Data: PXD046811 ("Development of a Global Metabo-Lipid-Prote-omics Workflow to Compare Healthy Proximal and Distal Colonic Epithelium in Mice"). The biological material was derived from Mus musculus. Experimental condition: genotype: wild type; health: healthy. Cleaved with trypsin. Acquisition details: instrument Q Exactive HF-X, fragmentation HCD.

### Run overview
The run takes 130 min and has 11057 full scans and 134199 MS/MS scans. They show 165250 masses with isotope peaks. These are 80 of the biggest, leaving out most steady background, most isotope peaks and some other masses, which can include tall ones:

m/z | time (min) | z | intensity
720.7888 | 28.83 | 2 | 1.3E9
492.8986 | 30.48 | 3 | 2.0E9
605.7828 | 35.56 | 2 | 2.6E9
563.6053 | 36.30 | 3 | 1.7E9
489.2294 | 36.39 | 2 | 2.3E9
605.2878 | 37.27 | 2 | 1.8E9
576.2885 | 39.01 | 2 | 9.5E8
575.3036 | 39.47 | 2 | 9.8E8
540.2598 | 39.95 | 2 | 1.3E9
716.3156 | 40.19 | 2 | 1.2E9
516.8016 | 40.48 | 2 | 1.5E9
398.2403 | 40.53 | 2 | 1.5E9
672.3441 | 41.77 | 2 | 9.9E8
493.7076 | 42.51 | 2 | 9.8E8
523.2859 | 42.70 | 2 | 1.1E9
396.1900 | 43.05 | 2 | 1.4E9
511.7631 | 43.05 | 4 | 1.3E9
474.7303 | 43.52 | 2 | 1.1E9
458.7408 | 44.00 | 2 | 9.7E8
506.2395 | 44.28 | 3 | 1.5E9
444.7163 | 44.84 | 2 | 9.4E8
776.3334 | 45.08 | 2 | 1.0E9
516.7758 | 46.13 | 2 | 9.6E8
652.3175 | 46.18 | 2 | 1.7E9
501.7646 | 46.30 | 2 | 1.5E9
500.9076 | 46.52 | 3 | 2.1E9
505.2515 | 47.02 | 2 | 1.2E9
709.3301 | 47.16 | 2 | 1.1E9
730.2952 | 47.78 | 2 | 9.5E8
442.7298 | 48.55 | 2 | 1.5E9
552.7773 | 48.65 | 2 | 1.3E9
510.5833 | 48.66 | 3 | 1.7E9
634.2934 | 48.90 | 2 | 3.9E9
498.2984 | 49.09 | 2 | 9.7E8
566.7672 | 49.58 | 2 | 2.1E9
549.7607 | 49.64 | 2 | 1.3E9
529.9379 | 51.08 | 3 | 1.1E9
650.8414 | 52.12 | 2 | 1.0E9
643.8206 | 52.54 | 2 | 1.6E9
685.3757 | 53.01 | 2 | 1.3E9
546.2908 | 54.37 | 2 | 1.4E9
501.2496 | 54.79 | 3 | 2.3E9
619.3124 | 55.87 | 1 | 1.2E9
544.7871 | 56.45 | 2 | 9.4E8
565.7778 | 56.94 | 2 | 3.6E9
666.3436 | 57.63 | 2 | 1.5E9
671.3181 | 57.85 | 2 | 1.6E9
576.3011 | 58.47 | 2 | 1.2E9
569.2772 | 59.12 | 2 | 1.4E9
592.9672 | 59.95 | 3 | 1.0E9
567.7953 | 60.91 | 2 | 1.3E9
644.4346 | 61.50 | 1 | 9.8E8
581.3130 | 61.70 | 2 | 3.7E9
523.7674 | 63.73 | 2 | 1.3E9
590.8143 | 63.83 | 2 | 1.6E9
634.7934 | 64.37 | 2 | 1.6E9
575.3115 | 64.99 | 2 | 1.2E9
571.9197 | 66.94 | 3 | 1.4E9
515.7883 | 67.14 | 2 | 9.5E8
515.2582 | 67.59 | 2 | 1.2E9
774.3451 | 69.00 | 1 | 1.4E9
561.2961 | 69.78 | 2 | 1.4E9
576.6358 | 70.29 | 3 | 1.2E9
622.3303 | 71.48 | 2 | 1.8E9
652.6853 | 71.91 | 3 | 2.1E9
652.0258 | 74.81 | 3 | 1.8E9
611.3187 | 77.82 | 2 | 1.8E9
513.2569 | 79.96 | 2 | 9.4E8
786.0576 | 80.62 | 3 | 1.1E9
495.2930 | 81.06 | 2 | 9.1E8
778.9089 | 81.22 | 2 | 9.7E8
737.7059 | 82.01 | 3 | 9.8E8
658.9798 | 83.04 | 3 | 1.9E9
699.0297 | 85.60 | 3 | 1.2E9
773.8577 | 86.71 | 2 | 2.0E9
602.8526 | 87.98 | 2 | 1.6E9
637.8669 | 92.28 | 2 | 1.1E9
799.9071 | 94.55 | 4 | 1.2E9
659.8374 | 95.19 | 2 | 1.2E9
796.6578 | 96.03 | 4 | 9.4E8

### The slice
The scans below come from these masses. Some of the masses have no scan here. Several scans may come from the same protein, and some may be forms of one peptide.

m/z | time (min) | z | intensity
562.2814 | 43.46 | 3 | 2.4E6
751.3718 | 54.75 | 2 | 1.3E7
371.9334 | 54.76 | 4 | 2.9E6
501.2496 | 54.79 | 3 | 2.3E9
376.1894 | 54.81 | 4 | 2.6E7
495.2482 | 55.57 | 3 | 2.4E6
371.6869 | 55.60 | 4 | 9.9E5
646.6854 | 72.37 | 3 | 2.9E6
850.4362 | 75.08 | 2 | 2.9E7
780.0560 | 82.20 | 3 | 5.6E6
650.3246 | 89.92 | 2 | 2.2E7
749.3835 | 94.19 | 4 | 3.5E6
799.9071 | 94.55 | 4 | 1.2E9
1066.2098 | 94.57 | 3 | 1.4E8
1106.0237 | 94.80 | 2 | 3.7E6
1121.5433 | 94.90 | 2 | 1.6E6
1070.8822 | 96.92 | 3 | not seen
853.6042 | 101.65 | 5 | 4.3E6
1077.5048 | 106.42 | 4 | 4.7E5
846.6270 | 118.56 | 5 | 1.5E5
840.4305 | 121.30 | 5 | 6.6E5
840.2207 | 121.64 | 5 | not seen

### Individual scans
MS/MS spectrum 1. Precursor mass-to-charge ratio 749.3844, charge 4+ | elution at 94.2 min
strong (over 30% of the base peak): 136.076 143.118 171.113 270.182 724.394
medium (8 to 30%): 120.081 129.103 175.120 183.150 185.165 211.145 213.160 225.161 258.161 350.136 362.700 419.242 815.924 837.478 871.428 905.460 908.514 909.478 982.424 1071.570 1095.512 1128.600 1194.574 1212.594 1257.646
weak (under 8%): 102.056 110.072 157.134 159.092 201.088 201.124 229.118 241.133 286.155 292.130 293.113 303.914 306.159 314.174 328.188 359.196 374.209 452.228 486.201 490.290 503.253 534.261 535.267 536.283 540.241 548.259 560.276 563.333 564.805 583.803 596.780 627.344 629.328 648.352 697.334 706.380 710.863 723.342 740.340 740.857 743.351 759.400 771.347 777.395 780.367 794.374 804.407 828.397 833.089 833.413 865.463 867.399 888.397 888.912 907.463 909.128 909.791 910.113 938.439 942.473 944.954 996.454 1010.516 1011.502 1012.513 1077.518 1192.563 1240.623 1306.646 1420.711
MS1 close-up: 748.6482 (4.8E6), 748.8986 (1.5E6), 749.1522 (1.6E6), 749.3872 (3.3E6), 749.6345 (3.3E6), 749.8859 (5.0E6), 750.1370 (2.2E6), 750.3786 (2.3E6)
Call: GIVLDSGDGVTHNVPIYEGYALPHAIMR
Assignment confidence: near certain
Assigned peaks: 175.120 (y1 +R), 306.159 (y2 +M), 419.242 (y3 +I), 490.290 (y4 +A), 627.344 (y5 +H), 314.174 (y5(2+)), 724.394 (y6 +P), 362.700 (y6(2+)), 837.478 (y7 +L), 908.514 (y8 +A), 1071.570 (y9 +Y), 1128.600 (y10 +G), 564.805 (y10(2+)), 1257.646 (y11 +E), 629.328 (y11(2+)), 1420.711 (y12 +Y), 710.863 (y12(2+)), 815.924 (y14(2+) +PI), 865.463 (y15(2+) +V), 833.089 (y23(3+)), 1306.646 (y24(2+) +D), 871.428 (y24(3+)), 909.128 (y25(3+) +L), 171.113 (b2 +GI), 270.182 (b3 +V), 1240.623 (y11-NH3), 143.118 (a2), 183.150 (int. PI-CO), 185.165 (int. IV-CO), 201.124 (int. VT), 211.145 (int. PI), 213.160 (int. IV), 229.118 (int. LD), 292.130 (int. GYA), 293.113 (int. YE), 328.188 (int. VLD), 350.136 (int. YEG), 374.209 (int. PIY), 452.228 (int. VTHN), 503.253 (int. PIYE), 560.276 (int. PIYEG), 723.342 (int. PIYEGY), 102.056 (immonium E), 110.072 (immonium H), 136.076 (immonium Y)

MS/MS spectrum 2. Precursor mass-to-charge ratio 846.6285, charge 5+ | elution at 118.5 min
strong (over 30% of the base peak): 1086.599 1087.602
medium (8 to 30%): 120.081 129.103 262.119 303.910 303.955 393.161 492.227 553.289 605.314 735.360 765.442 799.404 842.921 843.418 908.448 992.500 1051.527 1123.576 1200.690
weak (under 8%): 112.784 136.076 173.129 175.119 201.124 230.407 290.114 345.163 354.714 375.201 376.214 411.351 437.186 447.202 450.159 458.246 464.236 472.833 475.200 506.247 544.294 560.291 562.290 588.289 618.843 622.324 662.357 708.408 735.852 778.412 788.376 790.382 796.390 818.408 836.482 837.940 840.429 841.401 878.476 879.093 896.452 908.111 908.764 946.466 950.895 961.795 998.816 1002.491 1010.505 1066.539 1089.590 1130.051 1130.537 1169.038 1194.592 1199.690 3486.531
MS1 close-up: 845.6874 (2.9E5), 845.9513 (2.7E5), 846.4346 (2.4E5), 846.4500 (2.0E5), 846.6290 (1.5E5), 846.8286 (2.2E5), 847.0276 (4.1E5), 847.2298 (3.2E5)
Call: KYSVW[Dioxidation]IGGSILASLSTFQQM[Oxidation]WISKPEYDEAGPSIVHR
Assignment confidence: long shot
Assigned peaks: 175.119 (y1 +R), 708.408 (y6), 354.714 (y6(2+)), 765.442 (y7 +G), 836.482 (y8 +A), 735.360 (y13(2+)), 799.404 (y14(2+) +K), 842.921 (y15(2+) +S), 992.500 (y17(2+) +WI), 1130.051 (y19(2+) +QM[Oxidation]), 796.390 (y20(3+) +Q), 879.093 (y22(3+) +TF), 908.111 (y23(3+) +S), 1010.505 (b9), 1123.576 (b10 +I), 562.290 (b10(2+)), 618.843 (b11(2+) +L), 790.382 (y14-H2O(2+)), 553.289 (b10-H2O(2+)), 120.081 (immonium F), 136.076 (immonium Y), 843.418 (y15(2+) isotope), 908.448 (y23(3+) isotope)

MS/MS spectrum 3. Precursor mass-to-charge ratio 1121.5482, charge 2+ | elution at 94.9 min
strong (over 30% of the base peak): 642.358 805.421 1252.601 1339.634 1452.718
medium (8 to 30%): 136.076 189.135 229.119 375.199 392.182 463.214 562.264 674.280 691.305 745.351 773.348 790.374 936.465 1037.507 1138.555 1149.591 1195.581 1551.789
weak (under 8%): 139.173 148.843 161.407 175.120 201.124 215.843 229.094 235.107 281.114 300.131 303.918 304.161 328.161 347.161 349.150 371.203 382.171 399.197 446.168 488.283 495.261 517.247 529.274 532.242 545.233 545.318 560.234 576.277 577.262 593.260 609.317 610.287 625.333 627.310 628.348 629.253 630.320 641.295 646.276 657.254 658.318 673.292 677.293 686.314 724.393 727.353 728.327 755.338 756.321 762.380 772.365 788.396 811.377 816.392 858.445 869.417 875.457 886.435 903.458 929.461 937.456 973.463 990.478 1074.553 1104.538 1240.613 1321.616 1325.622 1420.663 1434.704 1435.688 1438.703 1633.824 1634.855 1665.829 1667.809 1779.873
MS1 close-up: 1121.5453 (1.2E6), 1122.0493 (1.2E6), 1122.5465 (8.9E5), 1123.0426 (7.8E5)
Call: DLYANNVLSGGTTMYPGIADR[Methyl]
Assignment confidence: likely
Alternatives: DLYANNVLSGGTTMYPGIAD[Methyl]R, long shot
Positional isomers that this scan does not fully resolve.
Assigned peaks for the first candidate: 189.135 (y1 +R[Methyl]), 304.161 (y2 +D), 375.199 (y3 +A), 488.283 (y4 +I), 642.358 (y6 +PG), 805.421 (y7 +Y), 936.465 (y8 +M), 1037.507 (y9 +T), 1138.555 (y10 +T), 1195.581 (y11 +G), 1252.601 (y12 +G), 1339.634 (y13 +S), 1452.718 (y14 +L), 1551.789 (y15 +V), 1665.829 (y16 +N), 1779.873 (y17 +N), 229.119 (b2 +DL), 392.182 (b3 +Y), 577.262 (b5 +AN), 691.305 (b6 +N), 790.374 (b7 +V), 903.458 (b8 +L), 1104.538 (b11 +SGG), 625.333 (y6-NH3), 788.396 (y7-NH3), 1321.616 (y13-H2O), 1434.704 (y14-H2O), 1435.688 (y14-NH3), 560.234 (b5-NH3), 673.292 (b6-H2O), 674.280 (b6-NH3), 772.365 (b7-H2O), 773.348 (b7-NH3), 886.435 (b8-NH3), 973.463 (b9-NH3), 201.124 (a2), 762.380 (a7), 875.457 (a8), 229.094 (int. NN), 235.107 (int. YA), 300.131 (int. ANN), 328.161 (int. NNV), 349.150 (int. YAN), 399.197 (int. ANNV), 136.076 (immonium Y)

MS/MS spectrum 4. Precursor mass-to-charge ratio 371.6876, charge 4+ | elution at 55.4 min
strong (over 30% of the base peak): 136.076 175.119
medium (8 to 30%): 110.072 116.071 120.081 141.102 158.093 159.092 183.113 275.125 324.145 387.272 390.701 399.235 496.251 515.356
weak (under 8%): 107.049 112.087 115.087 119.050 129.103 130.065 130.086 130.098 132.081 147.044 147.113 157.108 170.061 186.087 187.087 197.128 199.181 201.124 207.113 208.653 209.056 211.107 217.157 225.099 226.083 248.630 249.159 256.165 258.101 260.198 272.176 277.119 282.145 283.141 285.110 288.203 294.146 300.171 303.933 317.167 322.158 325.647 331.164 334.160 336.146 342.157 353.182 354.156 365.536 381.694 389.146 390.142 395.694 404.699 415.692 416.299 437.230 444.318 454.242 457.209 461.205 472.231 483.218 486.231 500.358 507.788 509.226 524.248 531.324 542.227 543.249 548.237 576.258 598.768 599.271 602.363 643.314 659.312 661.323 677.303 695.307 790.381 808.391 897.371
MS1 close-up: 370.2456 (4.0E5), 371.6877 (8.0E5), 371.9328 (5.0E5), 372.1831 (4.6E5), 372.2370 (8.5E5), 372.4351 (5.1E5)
Call: IWHHSFYNE[Dehydrated]LR
Assignment confidence: very likely
Assigned peaks: 175.119 (y1 +R), 288.203 (y2 +L), 399.235 (y3 +E[Dehydrated]), 300.171 (b2 +IW), 437.230 (b3 +H), 661.323 (b5 +HS), 331.164 (b5(2+)), 808.391 (b6 +F), 404.699 (b6(2+)), 486.231 (b7(2+) +Y), 543.249 (b8(2+) +N), 598.768 (b9(2+) +E[Dehydrated]), 157.108 (y1-H2O), 158.093 (y1-NH3), 496.251 (y4-NH3), 248.630 (y4-NH3(2+)), 659.312 (y5-NH3), 643.314 (b5-H2O), 322.158 (b5-H2O(2+)), 790.381 (b6-H2O), 395.694 (b6-H2O(2+)), 272.176 (a2), 225.099 (int. HS), 226.083 (int. NE[Dehydrated]), 275.125 (int. HH), 324.145 (int. WH), 389.146 (int. YNE[Dehydrated]), 461.205 (int. WHH), 509.226 (int. HHSF), 548.237 (int. WHHS), 110.072 (immonium H), 112.087 (immonium R-NH3), 120.081 (immonium F), 136.076 (immonium Y), 159.092 (immonium W), 599.271 (b9(2+) isotope)

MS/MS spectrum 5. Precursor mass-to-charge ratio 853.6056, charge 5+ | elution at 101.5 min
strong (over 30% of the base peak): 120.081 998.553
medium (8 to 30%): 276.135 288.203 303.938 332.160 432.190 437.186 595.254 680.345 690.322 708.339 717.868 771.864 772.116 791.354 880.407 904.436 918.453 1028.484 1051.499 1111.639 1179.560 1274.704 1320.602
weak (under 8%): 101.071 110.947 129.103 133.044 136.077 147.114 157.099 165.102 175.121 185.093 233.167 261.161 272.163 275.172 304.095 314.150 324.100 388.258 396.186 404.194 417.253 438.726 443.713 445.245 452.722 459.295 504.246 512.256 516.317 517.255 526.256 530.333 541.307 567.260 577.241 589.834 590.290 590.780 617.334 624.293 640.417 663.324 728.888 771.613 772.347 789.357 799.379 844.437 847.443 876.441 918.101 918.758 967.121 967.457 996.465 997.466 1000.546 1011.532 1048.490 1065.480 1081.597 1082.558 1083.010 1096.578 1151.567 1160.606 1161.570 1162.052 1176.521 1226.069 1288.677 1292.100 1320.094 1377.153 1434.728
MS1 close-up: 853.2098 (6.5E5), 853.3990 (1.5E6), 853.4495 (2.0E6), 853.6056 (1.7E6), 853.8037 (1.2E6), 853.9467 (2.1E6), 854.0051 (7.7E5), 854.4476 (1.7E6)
Call: FRC[Carbamidomethyl]PETLFQPSFIGMESAGIHETTYNSIMKC[Carbamidomethyl]DIDIR
Assignment confidence: very likely
Assigned peaks: 175.121 (y1 +R), 288.203 (y2 +I), 516.317 (y4 +ID), 918.758 (y24(3+)), 791.354 (b6), 396.186 (b6(2+)), 904.436 (b7 +L), 452.722 (b7(2+)), 1051.499 (b8 +F), 526.256 (b8(2+)), 1179.560 (b9 +Q), 590.290 (b9(2+)), 967.457 (b25(3+)), 443.713 (b7-H2O(2+)), 517.255 (b8-H2O(2+)), 1161.570 (b9-H2O), 876.441 (a7), 1151.567 (a9), 314.150 (int. PSF-H2O), 332.160 (int. PSF), 445.245 (int. PSFI), 101.071 (immonium Q), 120.081 (immonium F), 133.044 (immonium C(cam)), 136.077 (immonium Y)

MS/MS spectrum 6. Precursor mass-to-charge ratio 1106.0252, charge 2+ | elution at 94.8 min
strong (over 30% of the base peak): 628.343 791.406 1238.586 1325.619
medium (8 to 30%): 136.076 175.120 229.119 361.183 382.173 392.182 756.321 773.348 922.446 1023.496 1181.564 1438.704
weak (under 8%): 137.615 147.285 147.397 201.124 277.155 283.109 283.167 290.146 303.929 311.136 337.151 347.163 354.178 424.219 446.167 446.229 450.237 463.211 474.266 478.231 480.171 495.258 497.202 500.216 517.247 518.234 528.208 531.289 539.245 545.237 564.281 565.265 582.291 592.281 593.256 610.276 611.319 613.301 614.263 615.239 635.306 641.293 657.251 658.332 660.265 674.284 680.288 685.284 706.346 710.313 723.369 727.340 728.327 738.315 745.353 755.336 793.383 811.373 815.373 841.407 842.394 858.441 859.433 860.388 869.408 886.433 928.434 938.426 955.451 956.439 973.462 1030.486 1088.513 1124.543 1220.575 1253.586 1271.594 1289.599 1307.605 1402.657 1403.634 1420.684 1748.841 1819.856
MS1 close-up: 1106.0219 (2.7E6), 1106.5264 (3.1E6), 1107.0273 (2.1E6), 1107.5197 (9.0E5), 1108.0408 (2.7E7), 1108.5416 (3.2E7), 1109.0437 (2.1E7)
Call: DLYAN[Ammonia-loss]NVLSGGTTMYPGIADR
Assignment confidence: long shot
Alternatives: DLYANN[Ammonia-loss]VLSGGTTMYPGIADR, long shot
Positional isomers that this scan does not fully resolve.
Assigned peaks for the first candidate: 175.120 (y1 +R), 290.146 (y2 +D), 361.183 (y3 +A), 474.266 (y4 +I), 531.289 (y5 +G), 628.343 (y6 +P), 791.406 (y7 +Y), 922.446 (y8 +M), 1023.496 (y9 +T), 1124.543 (y10 +T), 1181.564 (y11 +G), 1238.586 (y12 +G), 1325.619 (y13 +S), 1438.704 (y14 +L), 1748.841 (y17 +N[Ammonia-loss]NV), 1819.856 (y18 +A), 229.119 (b2 +DL), 392.182 (b3 +Y), 674.284 (b6 +AN[Ammonia-loss]N), 773.348 (b7 +V), 886.433 (b8 +L), 973.462 (b9 +S), 1030.486 (b10 +G), 1289.599 (b13 +GTT), 611.319 (y6-NH3), 1220.575 (y12-H2O), 1307.605 (y13-H2O), 1420.684 (y14-H2O), 657.251 (b6-NH3), 755.336 (b7-H2O), 756.321 (b7-NH3), 869.408 (b8-NH3), 955.451 (b9-H2O), 956.439 (b9-NH3), 1271.594 (b13-H2O), 201.124 (a2), 745.353 (a7), 858.441 (a8), 277.155 (int. LY), 311.136 (int. N[Ammonia-loss]NV), 382.173 (int. AN[Ammonia-loss]NV), 424.219 (int. N[Ammonia-loss]NVL), 446.167 (int. YAN[Ammonia-loss]N), 136.076 (immonium Y)

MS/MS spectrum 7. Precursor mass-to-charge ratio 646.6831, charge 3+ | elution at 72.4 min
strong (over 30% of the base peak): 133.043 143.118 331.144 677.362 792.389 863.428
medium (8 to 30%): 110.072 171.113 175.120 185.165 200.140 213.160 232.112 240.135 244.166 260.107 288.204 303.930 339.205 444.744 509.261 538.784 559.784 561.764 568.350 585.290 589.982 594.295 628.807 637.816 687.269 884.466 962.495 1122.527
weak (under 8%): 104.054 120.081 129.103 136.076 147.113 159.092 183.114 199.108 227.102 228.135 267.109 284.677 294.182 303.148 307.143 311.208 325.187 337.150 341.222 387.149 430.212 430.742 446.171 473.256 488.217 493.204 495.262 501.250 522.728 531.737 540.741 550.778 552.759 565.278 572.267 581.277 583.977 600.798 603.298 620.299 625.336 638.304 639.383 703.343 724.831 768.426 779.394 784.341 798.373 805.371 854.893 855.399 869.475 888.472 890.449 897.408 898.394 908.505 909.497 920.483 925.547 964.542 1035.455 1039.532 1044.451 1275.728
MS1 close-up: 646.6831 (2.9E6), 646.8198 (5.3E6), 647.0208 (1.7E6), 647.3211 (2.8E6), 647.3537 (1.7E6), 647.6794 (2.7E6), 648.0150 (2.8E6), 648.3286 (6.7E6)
Call: VAPEEHPT[Dehydrated]LLTEAPLNPK
Assignment confidence: long shot
Alternatives: VAPEE[Dehydrated]HPTLLTEAPLNPK, long shot; VAPE[Dehydrated]EHPTLLTEAPLNPK, long shot
Positional isomers that this scan does not fully resolve.
Assigned peaks for the first candidate: 147.113 (y1 +K), 244.166 (y2 +P), 568.350 (y5 +PLN), 284.677 (y5(2+)), 639.383 (y6 +A), 768.426 (y7 +E), 869.475 (y8 +T), 1275.728 (y12), 884.466 (y16(2+)), 589.982 (y16(3+)), 171.113 (b2 +VA), 129.103 (y1-H2O), 964.542 (y9-H2O), 143.118 (a2), 110.072 (immonium H)

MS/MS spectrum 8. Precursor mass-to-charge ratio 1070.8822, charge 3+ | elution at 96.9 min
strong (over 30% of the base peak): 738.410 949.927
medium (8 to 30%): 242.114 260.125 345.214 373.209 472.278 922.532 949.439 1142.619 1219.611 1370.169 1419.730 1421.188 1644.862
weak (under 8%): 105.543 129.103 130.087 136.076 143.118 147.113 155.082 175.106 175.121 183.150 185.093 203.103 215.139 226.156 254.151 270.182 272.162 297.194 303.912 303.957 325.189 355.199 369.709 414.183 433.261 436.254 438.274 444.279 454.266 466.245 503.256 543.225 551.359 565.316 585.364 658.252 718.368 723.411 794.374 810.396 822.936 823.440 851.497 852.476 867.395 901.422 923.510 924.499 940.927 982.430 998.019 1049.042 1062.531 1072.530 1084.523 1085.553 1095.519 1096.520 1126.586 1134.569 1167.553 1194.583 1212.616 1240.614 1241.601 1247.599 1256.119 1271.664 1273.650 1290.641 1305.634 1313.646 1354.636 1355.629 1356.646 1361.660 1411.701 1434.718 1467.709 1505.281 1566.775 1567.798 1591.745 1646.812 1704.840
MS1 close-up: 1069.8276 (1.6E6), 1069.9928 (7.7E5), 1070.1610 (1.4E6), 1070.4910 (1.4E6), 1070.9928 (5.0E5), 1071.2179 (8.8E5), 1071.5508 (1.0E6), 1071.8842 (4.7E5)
Call: TTGIVLDSGDGVTHNVPIYEGYALPHAIMR[Methyl]
Assignment confidence: likely
Assigned peaks: 433.261 (y3 +IMR[Methyl]), 738.410 (y6 +PHA), 369.709 (y6(2+)), 851.497 (y7 +L), 922.532 (y8 +A), 1142.619 (y10 +GY), 1271.664 (y11 +E), 1434.718 (y12 +Y), 1644.862 (y14 +PI), 822.936 (y14(2+)), 998.019 (y17(2+) +HNV), 1126.586 (y20(2+) +GVT), 1212.616 (y22(2+) +GD), 1256.119 (y23(2+) +S), 1313.646 (y24(2+) +D), 1370.169 (y25(2+) +L), 1419.730 (y26(2+) +V), 203.103 (b2 +TT), 260.125 (b3 +G), 373.209 (b4 +I), 472.278 (b5 +V), 585.364 (b6 +L), 1467.709 (b15), 1566.775 (b16 +V), 1361.660 (y25-NH3(2+)), 185.093 (b2-H2O), 242.114 (b3-H2O), 355.199 (b4-H2O), 454.266 (b5-H2O), 1646.812 (b17-NH3), 175.106 (a2), 345.214 (a4), 254.151 (int. TGI-H2O), 270.182 (int. GIV), 272.162 (int. TGI), 136.076 (immonium Y), 823.440 (y14(2+) isotope)

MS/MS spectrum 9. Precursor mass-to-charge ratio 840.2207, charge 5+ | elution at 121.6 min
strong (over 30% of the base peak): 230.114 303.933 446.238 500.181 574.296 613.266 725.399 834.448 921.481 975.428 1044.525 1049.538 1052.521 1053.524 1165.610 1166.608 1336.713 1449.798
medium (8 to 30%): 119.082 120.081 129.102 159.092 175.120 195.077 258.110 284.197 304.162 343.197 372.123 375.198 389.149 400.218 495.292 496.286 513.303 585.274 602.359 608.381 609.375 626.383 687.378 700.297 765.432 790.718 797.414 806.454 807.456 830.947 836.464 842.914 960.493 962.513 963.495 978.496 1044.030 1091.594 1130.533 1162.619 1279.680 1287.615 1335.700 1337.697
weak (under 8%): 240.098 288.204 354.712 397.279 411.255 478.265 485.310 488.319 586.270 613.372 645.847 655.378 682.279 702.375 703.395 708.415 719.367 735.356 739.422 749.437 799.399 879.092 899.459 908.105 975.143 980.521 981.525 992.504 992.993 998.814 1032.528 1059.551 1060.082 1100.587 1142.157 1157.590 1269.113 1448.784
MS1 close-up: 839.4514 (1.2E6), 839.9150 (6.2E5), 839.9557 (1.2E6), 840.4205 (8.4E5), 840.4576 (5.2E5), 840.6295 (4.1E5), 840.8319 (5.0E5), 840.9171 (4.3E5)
Call: KYSVWIGGSILASLSTFQQM[Oxidation]WISKQ[Ammonia-loss]EYDEGGPSIVHR
Assignment confidence: long shot
Assigned peaks: 175.120 (y1 +R), 708.415 (y6), 354.712 (y6(2+)), 765.432 (y7 +G), 799.399 (y14(2+)), 842.914 (y15(2+) +S), 899.459 (y16(2+) +I), 879.092 (y22(3+)), 908.105 (y23(3+) +S), 478.265 (b4), 834.448 (b7 +WIG), 446.238 (b8(2+) +G), 978.496 (b9 +S), 1091.594 (b10 +I), 1044.525 (b27(3+)), 960.493 (b9-H2O), 806.454 (a7), 120.081 (immonium F), 159.092 (immonium W)

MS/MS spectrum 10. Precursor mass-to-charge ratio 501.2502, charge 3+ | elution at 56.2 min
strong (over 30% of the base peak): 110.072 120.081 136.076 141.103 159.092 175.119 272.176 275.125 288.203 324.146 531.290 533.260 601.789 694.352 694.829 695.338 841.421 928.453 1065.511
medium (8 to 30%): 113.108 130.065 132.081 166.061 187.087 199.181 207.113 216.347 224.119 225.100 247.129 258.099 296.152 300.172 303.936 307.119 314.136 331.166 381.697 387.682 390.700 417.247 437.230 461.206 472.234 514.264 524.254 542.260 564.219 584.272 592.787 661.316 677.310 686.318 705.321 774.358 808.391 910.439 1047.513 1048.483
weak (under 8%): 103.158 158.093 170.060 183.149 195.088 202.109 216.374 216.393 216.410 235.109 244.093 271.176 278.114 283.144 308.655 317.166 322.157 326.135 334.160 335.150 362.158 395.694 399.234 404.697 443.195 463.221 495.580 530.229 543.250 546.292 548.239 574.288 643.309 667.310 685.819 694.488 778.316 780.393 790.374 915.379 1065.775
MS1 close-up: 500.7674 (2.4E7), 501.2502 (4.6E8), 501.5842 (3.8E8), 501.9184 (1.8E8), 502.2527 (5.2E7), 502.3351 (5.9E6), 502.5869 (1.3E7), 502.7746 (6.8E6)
Against scan 4, the neutral mass is about 18.01 Da heavier. Shared peaks include scan 4's b3, b5, b5(2+), b6, b6(2+), b8(2+), y1 and y2. Moved by the same mass: scan 4's y3 to 417.247.
Call: IWHHSFYNELR
Assignment confidence: near certain
Assigned peaks: 175.119 (y1 +R), 288.203 (y2 +L), 417.247 (y3 +E), 531.290 (y4 +N), 694.352 (y5 +Y), 841.421 (y6 +F), 928.453 (y7 +S), 1065.511 (y8 +H), 533.260 (y8(2+)), 601.789 (y9(2+) +H), 694.829 (y10(2+) +W), 300.172 (b2 +IW), 437.230 (b3 +H), 574.288 (b4 +H), 661.316 (b5 +S), 331.166 (b5(2+)), 808.391 (b6 +F), 404.697 (b6(2+)), 543.250 (b8(2+) +YN), 158.093 (y1-NH3), 271.176 (y2-NH3), 399.234 (y3-H2O), 514.264 (y4-NH3), 910.439 (y7-H2O), 1048.483 (y8-NH3), 524.254 (y8-H2O(2+)), 592.787 (y9-H2O(2+)), 685.819 (y10-H2O(2+)), 686.318 (y10-NH3(2+)), 643.309 (b5-H2O), 322.157 (b5-H2O(2+)), 790.374 (b6-H2O), 395.694 (b6-H2O(2+)), 272.176 (a2), 546.292 (a4), 780.393 (a6), 495.580 (p-NH3(3+)), 207.113 (int. SF-CO), 225.100 (int. HS), 235.109 (int. SF), 244.093 (int. NE), 247.129 (int. HH-CO), 275.125 (int. HH), 278.114 (int. YN), 296.152 (int. WH-CO), 324.146 (int. WH), 362.158 (int. HHS), 461.206 (int. WHH), 548.239 (int. WHHS), 110.072 (immonium H), 120.081 (immonium F), 136.076 (immonium Y), 159.092 (immonium W)

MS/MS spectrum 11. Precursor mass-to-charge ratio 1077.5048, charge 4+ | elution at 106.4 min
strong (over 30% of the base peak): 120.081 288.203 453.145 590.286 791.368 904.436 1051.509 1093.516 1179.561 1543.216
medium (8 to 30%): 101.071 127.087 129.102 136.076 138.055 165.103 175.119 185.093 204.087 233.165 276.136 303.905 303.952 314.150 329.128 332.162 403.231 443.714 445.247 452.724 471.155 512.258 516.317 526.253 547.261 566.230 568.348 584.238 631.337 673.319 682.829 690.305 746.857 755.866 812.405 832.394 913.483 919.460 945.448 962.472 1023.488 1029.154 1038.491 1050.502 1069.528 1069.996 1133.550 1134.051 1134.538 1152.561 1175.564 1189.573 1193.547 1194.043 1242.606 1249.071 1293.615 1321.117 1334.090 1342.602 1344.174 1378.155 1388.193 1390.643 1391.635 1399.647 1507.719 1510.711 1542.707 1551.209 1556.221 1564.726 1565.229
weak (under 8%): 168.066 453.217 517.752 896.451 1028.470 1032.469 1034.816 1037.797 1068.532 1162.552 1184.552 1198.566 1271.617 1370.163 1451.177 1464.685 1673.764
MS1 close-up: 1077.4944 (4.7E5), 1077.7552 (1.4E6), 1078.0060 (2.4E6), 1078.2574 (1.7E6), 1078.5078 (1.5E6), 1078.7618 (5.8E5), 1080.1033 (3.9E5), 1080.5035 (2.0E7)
Call: FRC[Carbamidomethyl]PETLFQPSFIGMESAGIHETTYNSIMK[Carbamyl]C[Carbamidomethyl]DIDIR
Assignment confidence: toss-up
Assigned peaks: 175.119 (y1 +R), 288.203 (y2 +I), 403.231 (y3 +D), 516.317 (y4 +I), 631.337 (y5 +D), 791.368 (y6 +C[Carbamidomethyl]), 962.472 (y7 +K[Carbamyl]), 1093.516 (y8 +M), 547.261 (y8(2+)), 1293.615 (y10 +SI), 1342.602 (y23(2+)), 1564.726 (y27(2+)), 690.305 (b5), 904.436 (b7 +TL), 452.724 (b7(2+)), 1051.509 (b8 +F), 526.253 (b8(2+)), 1179.561 (b9 +Q), 590.286 (b9(2+)), 1510.711 (b12 +PSF), 755.866 (b12(2+)), 812.405 (b13(2+) +I), 1551.209 (b27(2+)), 945.448 (y7-NH3), 1189.573 (y9-NH3), 1390.643 (y11-NH3), 1334.090 (y23-NH3(2+)), 1556.221 (y27-NH3(2+)), 443.714 (b7-H2O(2+)), 673.319 (b11-H2O(2+)), 746.857 (b12-H2O(2+)), 832.394 (b14-NH3(2+)), 1069.996 (b19-NH3(2+)), 1542.707 (b27-NH3(2+)), 185.093 (int. PS), 276.136 (int. FQ), 314.150 (int. PSF-H2O), 332.162 (int. PSF), 445.247 (int. PSFI), 101.071 (immonium Q), 120.081 (immonium F), 136.076 (immonium Y), 1391.635 (y11-NH3 isotope), 1543.216 (b27-NH3(2+) isotope), 1565.229 (y27(2+) isotope)

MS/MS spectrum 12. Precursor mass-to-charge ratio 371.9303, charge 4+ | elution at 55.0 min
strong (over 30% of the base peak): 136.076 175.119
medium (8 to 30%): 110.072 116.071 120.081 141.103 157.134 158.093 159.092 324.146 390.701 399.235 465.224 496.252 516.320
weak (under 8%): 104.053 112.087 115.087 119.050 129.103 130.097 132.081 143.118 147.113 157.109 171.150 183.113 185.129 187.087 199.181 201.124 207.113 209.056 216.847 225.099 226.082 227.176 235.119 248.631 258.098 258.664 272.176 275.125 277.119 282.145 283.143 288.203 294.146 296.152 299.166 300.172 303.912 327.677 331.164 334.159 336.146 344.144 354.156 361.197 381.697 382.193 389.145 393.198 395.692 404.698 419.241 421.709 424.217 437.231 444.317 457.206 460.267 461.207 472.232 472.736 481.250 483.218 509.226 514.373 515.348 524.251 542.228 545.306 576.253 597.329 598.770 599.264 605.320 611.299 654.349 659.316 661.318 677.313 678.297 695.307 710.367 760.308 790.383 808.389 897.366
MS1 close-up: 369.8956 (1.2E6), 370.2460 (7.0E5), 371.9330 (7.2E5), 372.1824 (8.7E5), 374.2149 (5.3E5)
Call: IWHHSFYN[Ammonia-loss]ELR
Assignment confidence: toss-up
Assigned peaks: 175.119 (y1 +R), 288.203 (y2 +L), 300.172 (b2 +IW), 437.231 (b3 +H), 661.318 (b5 +HS), 331.164 (b5(2+)), 808.389 (b6 +F), 404.698 (b6(2+)), 599.264 (b9(2+) +YN[Ammonia-loss]E), 157.109 (y1-H2O), 158.093 (y1-NH3), 399.235 (y3-H2O), 496.252 (y4-H2O), 248.631 (y4-H2O(2+)), 659.316 (y5-H2O), 790.383 (b6-H2O), 395.692 (b6-H2O(2+)), 272.176 (a2), 225.099 (int. HS), 275.125 (int. HH), 296.152 (int. WH-CO), 324.146 (int. WH), 461.207 (int. WHH), 509.226 (int. HHSF), 110.072 (immonium H), 112.087 (immonium R-NH3), 120.081 (immonium F), 136.076 (immonium Y), 159.092 (immonium W)

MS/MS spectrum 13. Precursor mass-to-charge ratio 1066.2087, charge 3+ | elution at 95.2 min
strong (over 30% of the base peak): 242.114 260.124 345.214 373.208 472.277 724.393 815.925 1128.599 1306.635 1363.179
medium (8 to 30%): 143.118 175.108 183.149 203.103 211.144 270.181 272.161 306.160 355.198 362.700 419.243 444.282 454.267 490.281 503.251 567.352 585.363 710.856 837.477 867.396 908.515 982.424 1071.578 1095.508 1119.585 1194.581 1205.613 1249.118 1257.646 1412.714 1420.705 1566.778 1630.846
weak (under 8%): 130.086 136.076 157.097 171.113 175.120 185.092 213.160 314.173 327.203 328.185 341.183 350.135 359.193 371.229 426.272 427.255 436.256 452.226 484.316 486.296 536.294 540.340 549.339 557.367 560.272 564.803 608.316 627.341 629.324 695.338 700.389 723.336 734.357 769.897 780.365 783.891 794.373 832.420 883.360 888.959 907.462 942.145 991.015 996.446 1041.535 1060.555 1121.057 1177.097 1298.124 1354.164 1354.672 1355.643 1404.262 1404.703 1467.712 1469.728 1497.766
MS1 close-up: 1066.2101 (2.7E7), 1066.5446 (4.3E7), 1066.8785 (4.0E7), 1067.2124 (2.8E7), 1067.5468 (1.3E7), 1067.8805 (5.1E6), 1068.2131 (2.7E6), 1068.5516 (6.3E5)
Compared with scan 1, the neutral mass is about 202.10 Da heavier. Shared peaks include scan 1's y10, y10(2+), y11, y11(2+), y12, y12(2+), y14(2+) and y24(2+). Shifted by that mass: that scan's b2 to 373.208 (b4 here), b3 to 472.277 (b5 here).
Call: TTGIVLDSGDGVTHNVPIYEGYALPHAIMR
Assignment confidence: near certain
Assigned peaks: 175.120 (y1 +R), 306.160 (y2 +M), 419.243 (y3 +I), 490.281 (y4 +A), 627.341 (y5 +H), 314.173 (y5(2+)), 724.393 (y6 +P), 362.700 (y6(2+)), 837.477 (y7 +L), 908.515 (y8 +A), 1071.578 (y9 +Y), 536.294 (y9(2+)), 1128.599 (y10 +G), 564.803 (y10(2+)), 1257.646 (y11 +E), 629.324 (y11(2+)), 1420.705 (y12 +Y), 710.856 (y12(2+)), 1630.846 (y14 +PI), 815.925 (y14(2+)), 991.015 (y17(2+) +HNV), 1041.535 (y18(2+) +T), 1119.585 (y20(2+) +GV), 1177.097 (y21(2+) +D), 1205.613 (y22(2+) +G), 1249.118 (y23(2+) +S), 1306.635 (y24(2+) +D), 1363.179 (y25(2+) +L), 1412.714 (y26(2+) +V), 1497.766 (y28(2+) +GI), 203.103 (b2 +TT), 260.124 (b3 +G), 373.208 (b4 +I), 472.277 (b5 +V), 585.363 (b6 +L), 700.389 (b7 +D), 1467.712 (b15), 734.357 (b15(2+)), 1566.778 (b16 +V), 783.891 (b16(2+)), 832.420 (b17(2+) +P), 888.959 (b18(2+) +I), 1354.164 (b26(2+)), 1298.124 (y24-NH3(2+)), 1354.672 (y25-NH3(2+)), 185.092 (b2-H2O), 242.114 (b3-H2O), 355.198 (b4-H2O), 454.267 (b5-H2O), 567.352 (b6-H2O), 175.108 (a2), 345.214 (a4), 444.282 (a5), 557.367 (a6), 143.118 (int. GI-CO), 157.097 (int. GV), 171.113 (int. GI), 183.149 (int. PI-CO), 211.144 (int. PI), 213.160 (int. IV), 270.181 (int. GIV), 272.161 (int. TGI), 328.185 (int. VLD), 350.135 (int. YEG), 371.229 (int. TGIV), 452.226 (int. VTHN), 503.251 (int. PIYE), 560.272 (int. PIYEG), 723.336 (int. PIYEGY), 136.076 (immonium Y)

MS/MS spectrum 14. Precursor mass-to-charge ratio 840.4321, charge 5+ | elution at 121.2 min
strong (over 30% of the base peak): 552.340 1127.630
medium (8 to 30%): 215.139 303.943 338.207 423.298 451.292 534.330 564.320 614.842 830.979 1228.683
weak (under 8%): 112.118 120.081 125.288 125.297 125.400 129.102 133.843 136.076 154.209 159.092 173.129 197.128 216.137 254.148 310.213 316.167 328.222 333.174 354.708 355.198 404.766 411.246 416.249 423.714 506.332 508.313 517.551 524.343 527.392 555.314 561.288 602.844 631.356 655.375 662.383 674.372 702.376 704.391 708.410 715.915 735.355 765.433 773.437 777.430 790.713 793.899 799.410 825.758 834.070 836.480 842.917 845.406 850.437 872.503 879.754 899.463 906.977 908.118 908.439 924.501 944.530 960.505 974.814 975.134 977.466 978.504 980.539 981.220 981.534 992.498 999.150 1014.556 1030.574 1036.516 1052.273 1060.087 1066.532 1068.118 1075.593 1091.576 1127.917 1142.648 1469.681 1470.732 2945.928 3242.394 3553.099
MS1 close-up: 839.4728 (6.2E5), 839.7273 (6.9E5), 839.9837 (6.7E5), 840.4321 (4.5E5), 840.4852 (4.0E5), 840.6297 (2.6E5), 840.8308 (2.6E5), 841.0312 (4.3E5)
Call: KYSVWIGGSILASLSTFQQM[Oxidation]WISKPEYDEAGPSIVHR as its M+1 isotope
Assignment confidence: very likely
Assigned peaks: 411.246 (y3 +VHR), 708.410 (y6 +PSI), 354.708 (y6(2+)), 765.433 (y7 +G), 836.480 (y8 +A), 1469.681 (y13), 735.355 (y13(2+)), 799.410 (y14(2+) +K), 842.917 (y15(2+) +S), 899.463 (y16(2+) +I), 992.498 (y17(2+) +W), 845.406 (y21(3+)), 908.118 (y23(3+) +ST), 974.814 (y25(3+) +SL), 777.430 (b6), 978.504 (b9 +GGS), 1091.576 (b10 +I), 602.844 (b11(2+) +L), 960.505 (b9-H2O), 120.081 (immonium F), 136.076 (immonium Y), 159.092 (immonium W)

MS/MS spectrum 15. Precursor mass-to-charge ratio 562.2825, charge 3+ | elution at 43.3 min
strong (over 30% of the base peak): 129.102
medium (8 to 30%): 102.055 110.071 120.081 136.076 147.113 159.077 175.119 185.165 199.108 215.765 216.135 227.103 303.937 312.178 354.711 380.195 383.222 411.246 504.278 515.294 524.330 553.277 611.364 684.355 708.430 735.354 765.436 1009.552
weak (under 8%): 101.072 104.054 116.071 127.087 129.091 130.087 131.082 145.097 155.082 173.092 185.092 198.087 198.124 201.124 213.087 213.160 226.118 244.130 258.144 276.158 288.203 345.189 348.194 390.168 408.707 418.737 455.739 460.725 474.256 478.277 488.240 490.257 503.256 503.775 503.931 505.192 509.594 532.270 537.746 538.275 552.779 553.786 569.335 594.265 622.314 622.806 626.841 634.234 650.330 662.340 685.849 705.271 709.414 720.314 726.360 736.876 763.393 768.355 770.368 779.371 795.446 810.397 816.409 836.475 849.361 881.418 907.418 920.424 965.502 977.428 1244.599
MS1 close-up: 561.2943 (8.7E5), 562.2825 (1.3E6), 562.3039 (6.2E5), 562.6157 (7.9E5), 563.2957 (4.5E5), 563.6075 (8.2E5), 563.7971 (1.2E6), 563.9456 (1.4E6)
Call: SKPEYDEAGPSIVHR
Assignment confidence: near certain
Assigned peaks: 175.119 (y1 +R), 312.178 (y2 +H), 411.246 (y3 +V), 524.330 (y4 +I), 611.364 (y5 +S), 354.711 (y6(2+) +P), 765.436 (y7 +G), 383.222 (y7(2+)), 836.475 (y8 +A), 418.737 (y8(2+)), 622.314 (y11(2+) +YDE), 735.354 (y13(2+) +PE), 216.135 (b2 +SK), 720.314 (b6), 849.361 (b7 +E), 977.428 (b9 +AG), 537.746 (b10(2+) +P), 474.256 (y9-H2O(2+)), 198.124 (b2-H2O), 199.108 (b2-NH3), 226.118 (int. AGP), 390.168 (int. PEY), 505.192 (int. PEYD), 634.234 (int. PEYDE), 705.271 (int. PEYDEA), 102.055 (immonium E), 110.071 (immonium H), 136.076 (immonium Y)

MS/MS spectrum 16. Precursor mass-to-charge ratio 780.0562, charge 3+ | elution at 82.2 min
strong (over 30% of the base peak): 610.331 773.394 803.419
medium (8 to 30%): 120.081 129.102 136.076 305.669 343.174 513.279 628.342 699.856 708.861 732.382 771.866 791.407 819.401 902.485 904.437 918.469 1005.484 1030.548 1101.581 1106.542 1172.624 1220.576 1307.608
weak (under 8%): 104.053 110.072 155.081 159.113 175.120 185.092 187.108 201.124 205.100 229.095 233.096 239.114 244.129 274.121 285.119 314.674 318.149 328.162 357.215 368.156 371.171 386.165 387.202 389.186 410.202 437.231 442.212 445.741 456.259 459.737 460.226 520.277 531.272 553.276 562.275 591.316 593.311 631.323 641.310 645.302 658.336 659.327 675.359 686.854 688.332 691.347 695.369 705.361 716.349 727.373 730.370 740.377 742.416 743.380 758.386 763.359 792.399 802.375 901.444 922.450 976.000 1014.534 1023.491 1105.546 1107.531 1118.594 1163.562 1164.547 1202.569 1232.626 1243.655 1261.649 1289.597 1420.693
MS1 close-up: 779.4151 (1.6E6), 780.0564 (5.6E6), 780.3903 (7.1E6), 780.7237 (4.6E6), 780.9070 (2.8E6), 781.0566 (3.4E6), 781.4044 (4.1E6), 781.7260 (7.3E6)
Call: KDLYANNVLSGGTTMYPGIAD[Dehydrated]R
Assignment confidence: very likely
Assigned peaks: 175.120 (y1 +R), 343.174 (y3 +AD[Dehydrated]), 456.259 (y4 +I), 513.279 (y5 +G), 610.331 (y6 +P), 305.669 (y6(2+)), 773.394 (y7 +Y), 387.202 (y7(2+)), 904.437 (y8 +M), 1005.484 (y9 +T), 1106.542 (y10 +T), 1163.562 (y11 +G), 1220.576 (y12 +G), 1307.608 (y13 +S), 1420.693 (y14 +L), 1105.546 (y21(2+)), 244.129 (b2 +KD), 357.215 (b3 +L), 520.277 (b4 +Y), 591.316 (b5 +A), 705.361 (b6 +N), 819.401 (b7 +N), 410.202 (b7(2+)), 918.469 (b8 +V), 459.737 (b8(2+)), 1118.594 (b10 +LS), 1232.626 (b12 +GG), 593.311 (y6-NH3), 1202.569 (y12-H2O), 1289.597 (y13-H2O), 645.302 (y13-H2O(2+)), 688.332 (b6-NH3), 802.375 (b7-NH3), 901.444 (b8-NH3), 1014.534 (b9-NH3), 658.336 (b13-H2O(2+)), 708.861 (b14-H2O(2+)), 791.407 (a7), 155.081 (int. PG), 201.124 (int. LS), 205.100 (int. TM-CO), 229.095 (int. NN), 233.096 (int. TM), 328.162 (int. NNV), 104.053 (immonium M), 136.076 (immonium Y)

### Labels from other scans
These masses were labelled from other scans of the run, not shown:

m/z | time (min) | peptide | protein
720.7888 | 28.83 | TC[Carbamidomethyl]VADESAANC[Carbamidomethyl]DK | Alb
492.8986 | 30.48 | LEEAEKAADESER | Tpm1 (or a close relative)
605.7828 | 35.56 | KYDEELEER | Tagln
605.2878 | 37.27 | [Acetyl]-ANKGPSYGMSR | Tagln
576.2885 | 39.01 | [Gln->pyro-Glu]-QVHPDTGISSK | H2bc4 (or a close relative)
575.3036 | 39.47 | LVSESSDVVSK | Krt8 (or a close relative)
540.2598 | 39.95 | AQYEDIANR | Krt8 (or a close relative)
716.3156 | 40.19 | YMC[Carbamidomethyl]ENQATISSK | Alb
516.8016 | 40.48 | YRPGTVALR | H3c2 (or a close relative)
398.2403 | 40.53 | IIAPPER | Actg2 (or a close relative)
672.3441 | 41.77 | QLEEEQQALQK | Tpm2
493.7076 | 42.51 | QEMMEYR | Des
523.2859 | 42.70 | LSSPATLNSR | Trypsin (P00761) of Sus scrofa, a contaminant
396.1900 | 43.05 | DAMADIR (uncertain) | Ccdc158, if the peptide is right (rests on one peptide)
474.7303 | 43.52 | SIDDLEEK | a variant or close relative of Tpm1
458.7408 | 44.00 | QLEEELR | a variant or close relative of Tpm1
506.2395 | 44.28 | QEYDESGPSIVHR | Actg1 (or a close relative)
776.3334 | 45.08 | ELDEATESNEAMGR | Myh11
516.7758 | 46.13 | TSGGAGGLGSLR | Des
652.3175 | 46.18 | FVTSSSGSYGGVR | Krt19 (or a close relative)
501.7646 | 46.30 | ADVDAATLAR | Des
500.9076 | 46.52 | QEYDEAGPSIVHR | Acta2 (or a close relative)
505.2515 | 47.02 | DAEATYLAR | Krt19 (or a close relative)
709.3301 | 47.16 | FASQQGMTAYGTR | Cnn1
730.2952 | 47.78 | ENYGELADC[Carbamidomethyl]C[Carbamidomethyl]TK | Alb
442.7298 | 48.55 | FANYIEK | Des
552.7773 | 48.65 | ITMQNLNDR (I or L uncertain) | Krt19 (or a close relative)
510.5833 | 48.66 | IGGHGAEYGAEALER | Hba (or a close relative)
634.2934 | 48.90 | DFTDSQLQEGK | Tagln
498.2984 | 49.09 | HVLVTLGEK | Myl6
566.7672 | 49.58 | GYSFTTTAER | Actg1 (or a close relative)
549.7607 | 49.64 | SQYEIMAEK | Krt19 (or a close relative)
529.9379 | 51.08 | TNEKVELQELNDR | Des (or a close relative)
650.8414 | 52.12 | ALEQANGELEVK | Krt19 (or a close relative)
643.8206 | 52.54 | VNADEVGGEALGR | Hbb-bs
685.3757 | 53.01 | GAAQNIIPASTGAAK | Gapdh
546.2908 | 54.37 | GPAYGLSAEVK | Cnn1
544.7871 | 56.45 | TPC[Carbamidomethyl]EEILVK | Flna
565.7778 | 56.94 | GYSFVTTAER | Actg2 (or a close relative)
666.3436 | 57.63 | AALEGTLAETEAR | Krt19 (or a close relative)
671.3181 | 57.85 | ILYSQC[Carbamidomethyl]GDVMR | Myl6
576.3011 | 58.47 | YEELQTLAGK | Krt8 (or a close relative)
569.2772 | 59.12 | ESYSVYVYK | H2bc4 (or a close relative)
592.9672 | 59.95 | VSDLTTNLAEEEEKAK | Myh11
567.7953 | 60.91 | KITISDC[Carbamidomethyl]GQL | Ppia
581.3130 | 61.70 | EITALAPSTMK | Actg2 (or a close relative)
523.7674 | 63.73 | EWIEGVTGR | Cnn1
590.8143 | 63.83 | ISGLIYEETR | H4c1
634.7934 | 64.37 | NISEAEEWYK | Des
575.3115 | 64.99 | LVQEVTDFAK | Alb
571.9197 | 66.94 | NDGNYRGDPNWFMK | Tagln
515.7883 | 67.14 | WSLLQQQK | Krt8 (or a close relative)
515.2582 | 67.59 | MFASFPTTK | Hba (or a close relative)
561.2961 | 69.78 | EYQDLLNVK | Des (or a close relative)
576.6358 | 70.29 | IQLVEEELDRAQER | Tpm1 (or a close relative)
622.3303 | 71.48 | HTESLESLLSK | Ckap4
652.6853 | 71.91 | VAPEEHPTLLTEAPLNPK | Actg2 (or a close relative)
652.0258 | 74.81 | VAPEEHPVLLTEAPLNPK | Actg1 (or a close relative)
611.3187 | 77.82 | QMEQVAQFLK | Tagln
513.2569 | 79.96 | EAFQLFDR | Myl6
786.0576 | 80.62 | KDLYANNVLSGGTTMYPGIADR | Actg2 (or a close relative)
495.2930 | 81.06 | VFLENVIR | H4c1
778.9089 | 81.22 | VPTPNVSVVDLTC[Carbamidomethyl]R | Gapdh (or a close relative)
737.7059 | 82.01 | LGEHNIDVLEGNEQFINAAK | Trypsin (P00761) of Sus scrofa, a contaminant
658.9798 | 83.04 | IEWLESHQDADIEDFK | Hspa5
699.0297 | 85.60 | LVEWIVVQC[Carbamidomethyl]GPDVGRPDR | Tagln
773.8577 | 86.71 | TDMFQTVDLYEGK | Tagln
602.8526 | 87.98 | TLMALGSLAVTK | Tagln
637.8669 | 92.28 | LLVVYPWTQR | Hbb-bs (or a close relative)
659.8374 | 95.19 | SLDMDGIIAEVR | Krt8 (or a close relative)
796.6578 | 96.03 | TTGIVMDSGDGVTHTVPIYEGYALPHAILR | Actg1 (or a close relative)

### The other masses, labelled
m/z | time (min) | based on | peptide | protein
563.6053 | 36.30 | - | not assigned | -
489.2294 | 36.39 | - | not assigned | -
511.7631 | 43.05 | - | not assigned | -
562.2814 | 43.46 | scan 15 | SKPEYDEAGPSIVHR | Actg2
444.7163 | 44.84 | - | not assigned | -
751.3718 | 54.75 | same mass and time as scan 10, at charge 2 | IWHHSFYNELR | Actg2 (or a close relative)
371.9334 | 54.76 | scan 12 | IWHHSFYN[Ammonia-loss]ELR (only a guess) | Actg2 (or a close relative), if the peptide is right
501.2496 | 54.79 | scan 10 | IWHHSFYNELR | Actg2 (or a close relative)
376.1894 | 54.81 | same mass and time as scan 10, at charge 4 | IWHHSFYNELR | Actg2 (or a close relative)
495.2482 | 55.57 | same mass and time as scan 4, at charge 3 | IWHHSFYNE[Dehydrated]LR | Actg2 (or a close relative)
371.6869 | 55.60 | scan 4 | IWHHSFYNE[Dehydrated]LR | Actg2 (or a close relative)
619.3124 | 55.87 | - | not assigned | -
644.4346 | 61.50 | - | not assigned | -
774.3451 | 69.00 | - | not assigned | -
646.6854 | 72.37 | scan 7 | VAPEEHPT[Dehydrated]LLTEAPLNPK (only a guess) | Actg2 (or a close relative), if the peptide is right
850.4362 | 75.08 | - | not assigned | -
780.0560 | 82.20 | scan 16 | KDLYANNVLSGGTTMYPGIAD[Dehydrated]R | Actg2 (or a close relative)
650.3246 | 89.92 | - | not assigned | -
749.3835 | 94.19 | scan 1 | GIVLDSGDGVTHNVPIYEGYALPHAIMR | Actg2 (or a close relative)
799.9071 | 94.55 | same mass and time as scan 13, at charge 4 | TTGIVLDSGDGVTHNVPIYEGYALPHAIMR | Actg2 (or a close relative)
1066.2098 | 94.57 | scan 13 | TTGIVLDSGDGVTHNVPIYEGYALPHAIMR | Actg2 (or a close relative)
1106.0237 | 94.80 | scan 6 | DLYAN[Ammonia-loss]NVLSGGTTMYPGIADR (only a guess) | Actg2 (or a close relative), if the peptide is right
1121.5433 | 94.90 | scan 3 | DLYANNVLSGGTTMYPGIADR[Methyl] (site uncertain) | Actg2 (or a close relative)
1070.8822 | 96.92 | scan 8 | TTGIVLDSGDGVTHNVPIYEGYALPHAIMR[Methyl] (uncertain) | Actg2 (or a close relative), if the peptide is right
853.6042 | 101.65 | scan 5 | FRC[Carbamidomethyl]PETLFQPSFIGMESAGIHETTYNSIMKC[Carbamidomethyl]DIDIR | Actg2 (or a close relative)
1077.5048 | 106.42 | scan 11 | FRC[Carbamidomethyl]PETLFQPSFIGMESAGIHETTYNSIMK[Carbamyl]C[Carbamidomethyl]DIDIR (only a guess) | Actg2 (or a close relative), if the peptide is right
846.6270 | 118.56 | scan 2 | KYSVW[Dioxidation]IGGSILASLSTFQQM[Oxidation]WISKPEYDEAGPSIVHR (only a guess) | Actg2, if the peptide is right
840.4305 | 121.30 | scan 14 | KYSVWIGGSILASLSTFQQM[Oxidation]WISKPEYDEAGPSIVHR as its M+1 isotope | Actg2
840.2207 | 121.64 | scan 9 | KYSVWIGGSILASLSTFQQM[Oxidation]WISKQ[Ammonia-loss]EYDEGGPSIVHR (only a guess) | a variant or close relative of Actg2, if the peptide is right

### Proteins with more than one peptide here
- Scans 1, 3, 4, 5, 10, 13, 14, 15 and 16: 8 peptides of Actin, gamma-enteric smooth muscle (Actg2, P63268). These scans cover residues 86-96, 149-178, 256-313 and 337-373 of its 376 residues. 6 of the peptides could also come from a close relative. Scans 2, 6, 7, 8, 9, 11 and 12 may belong here too.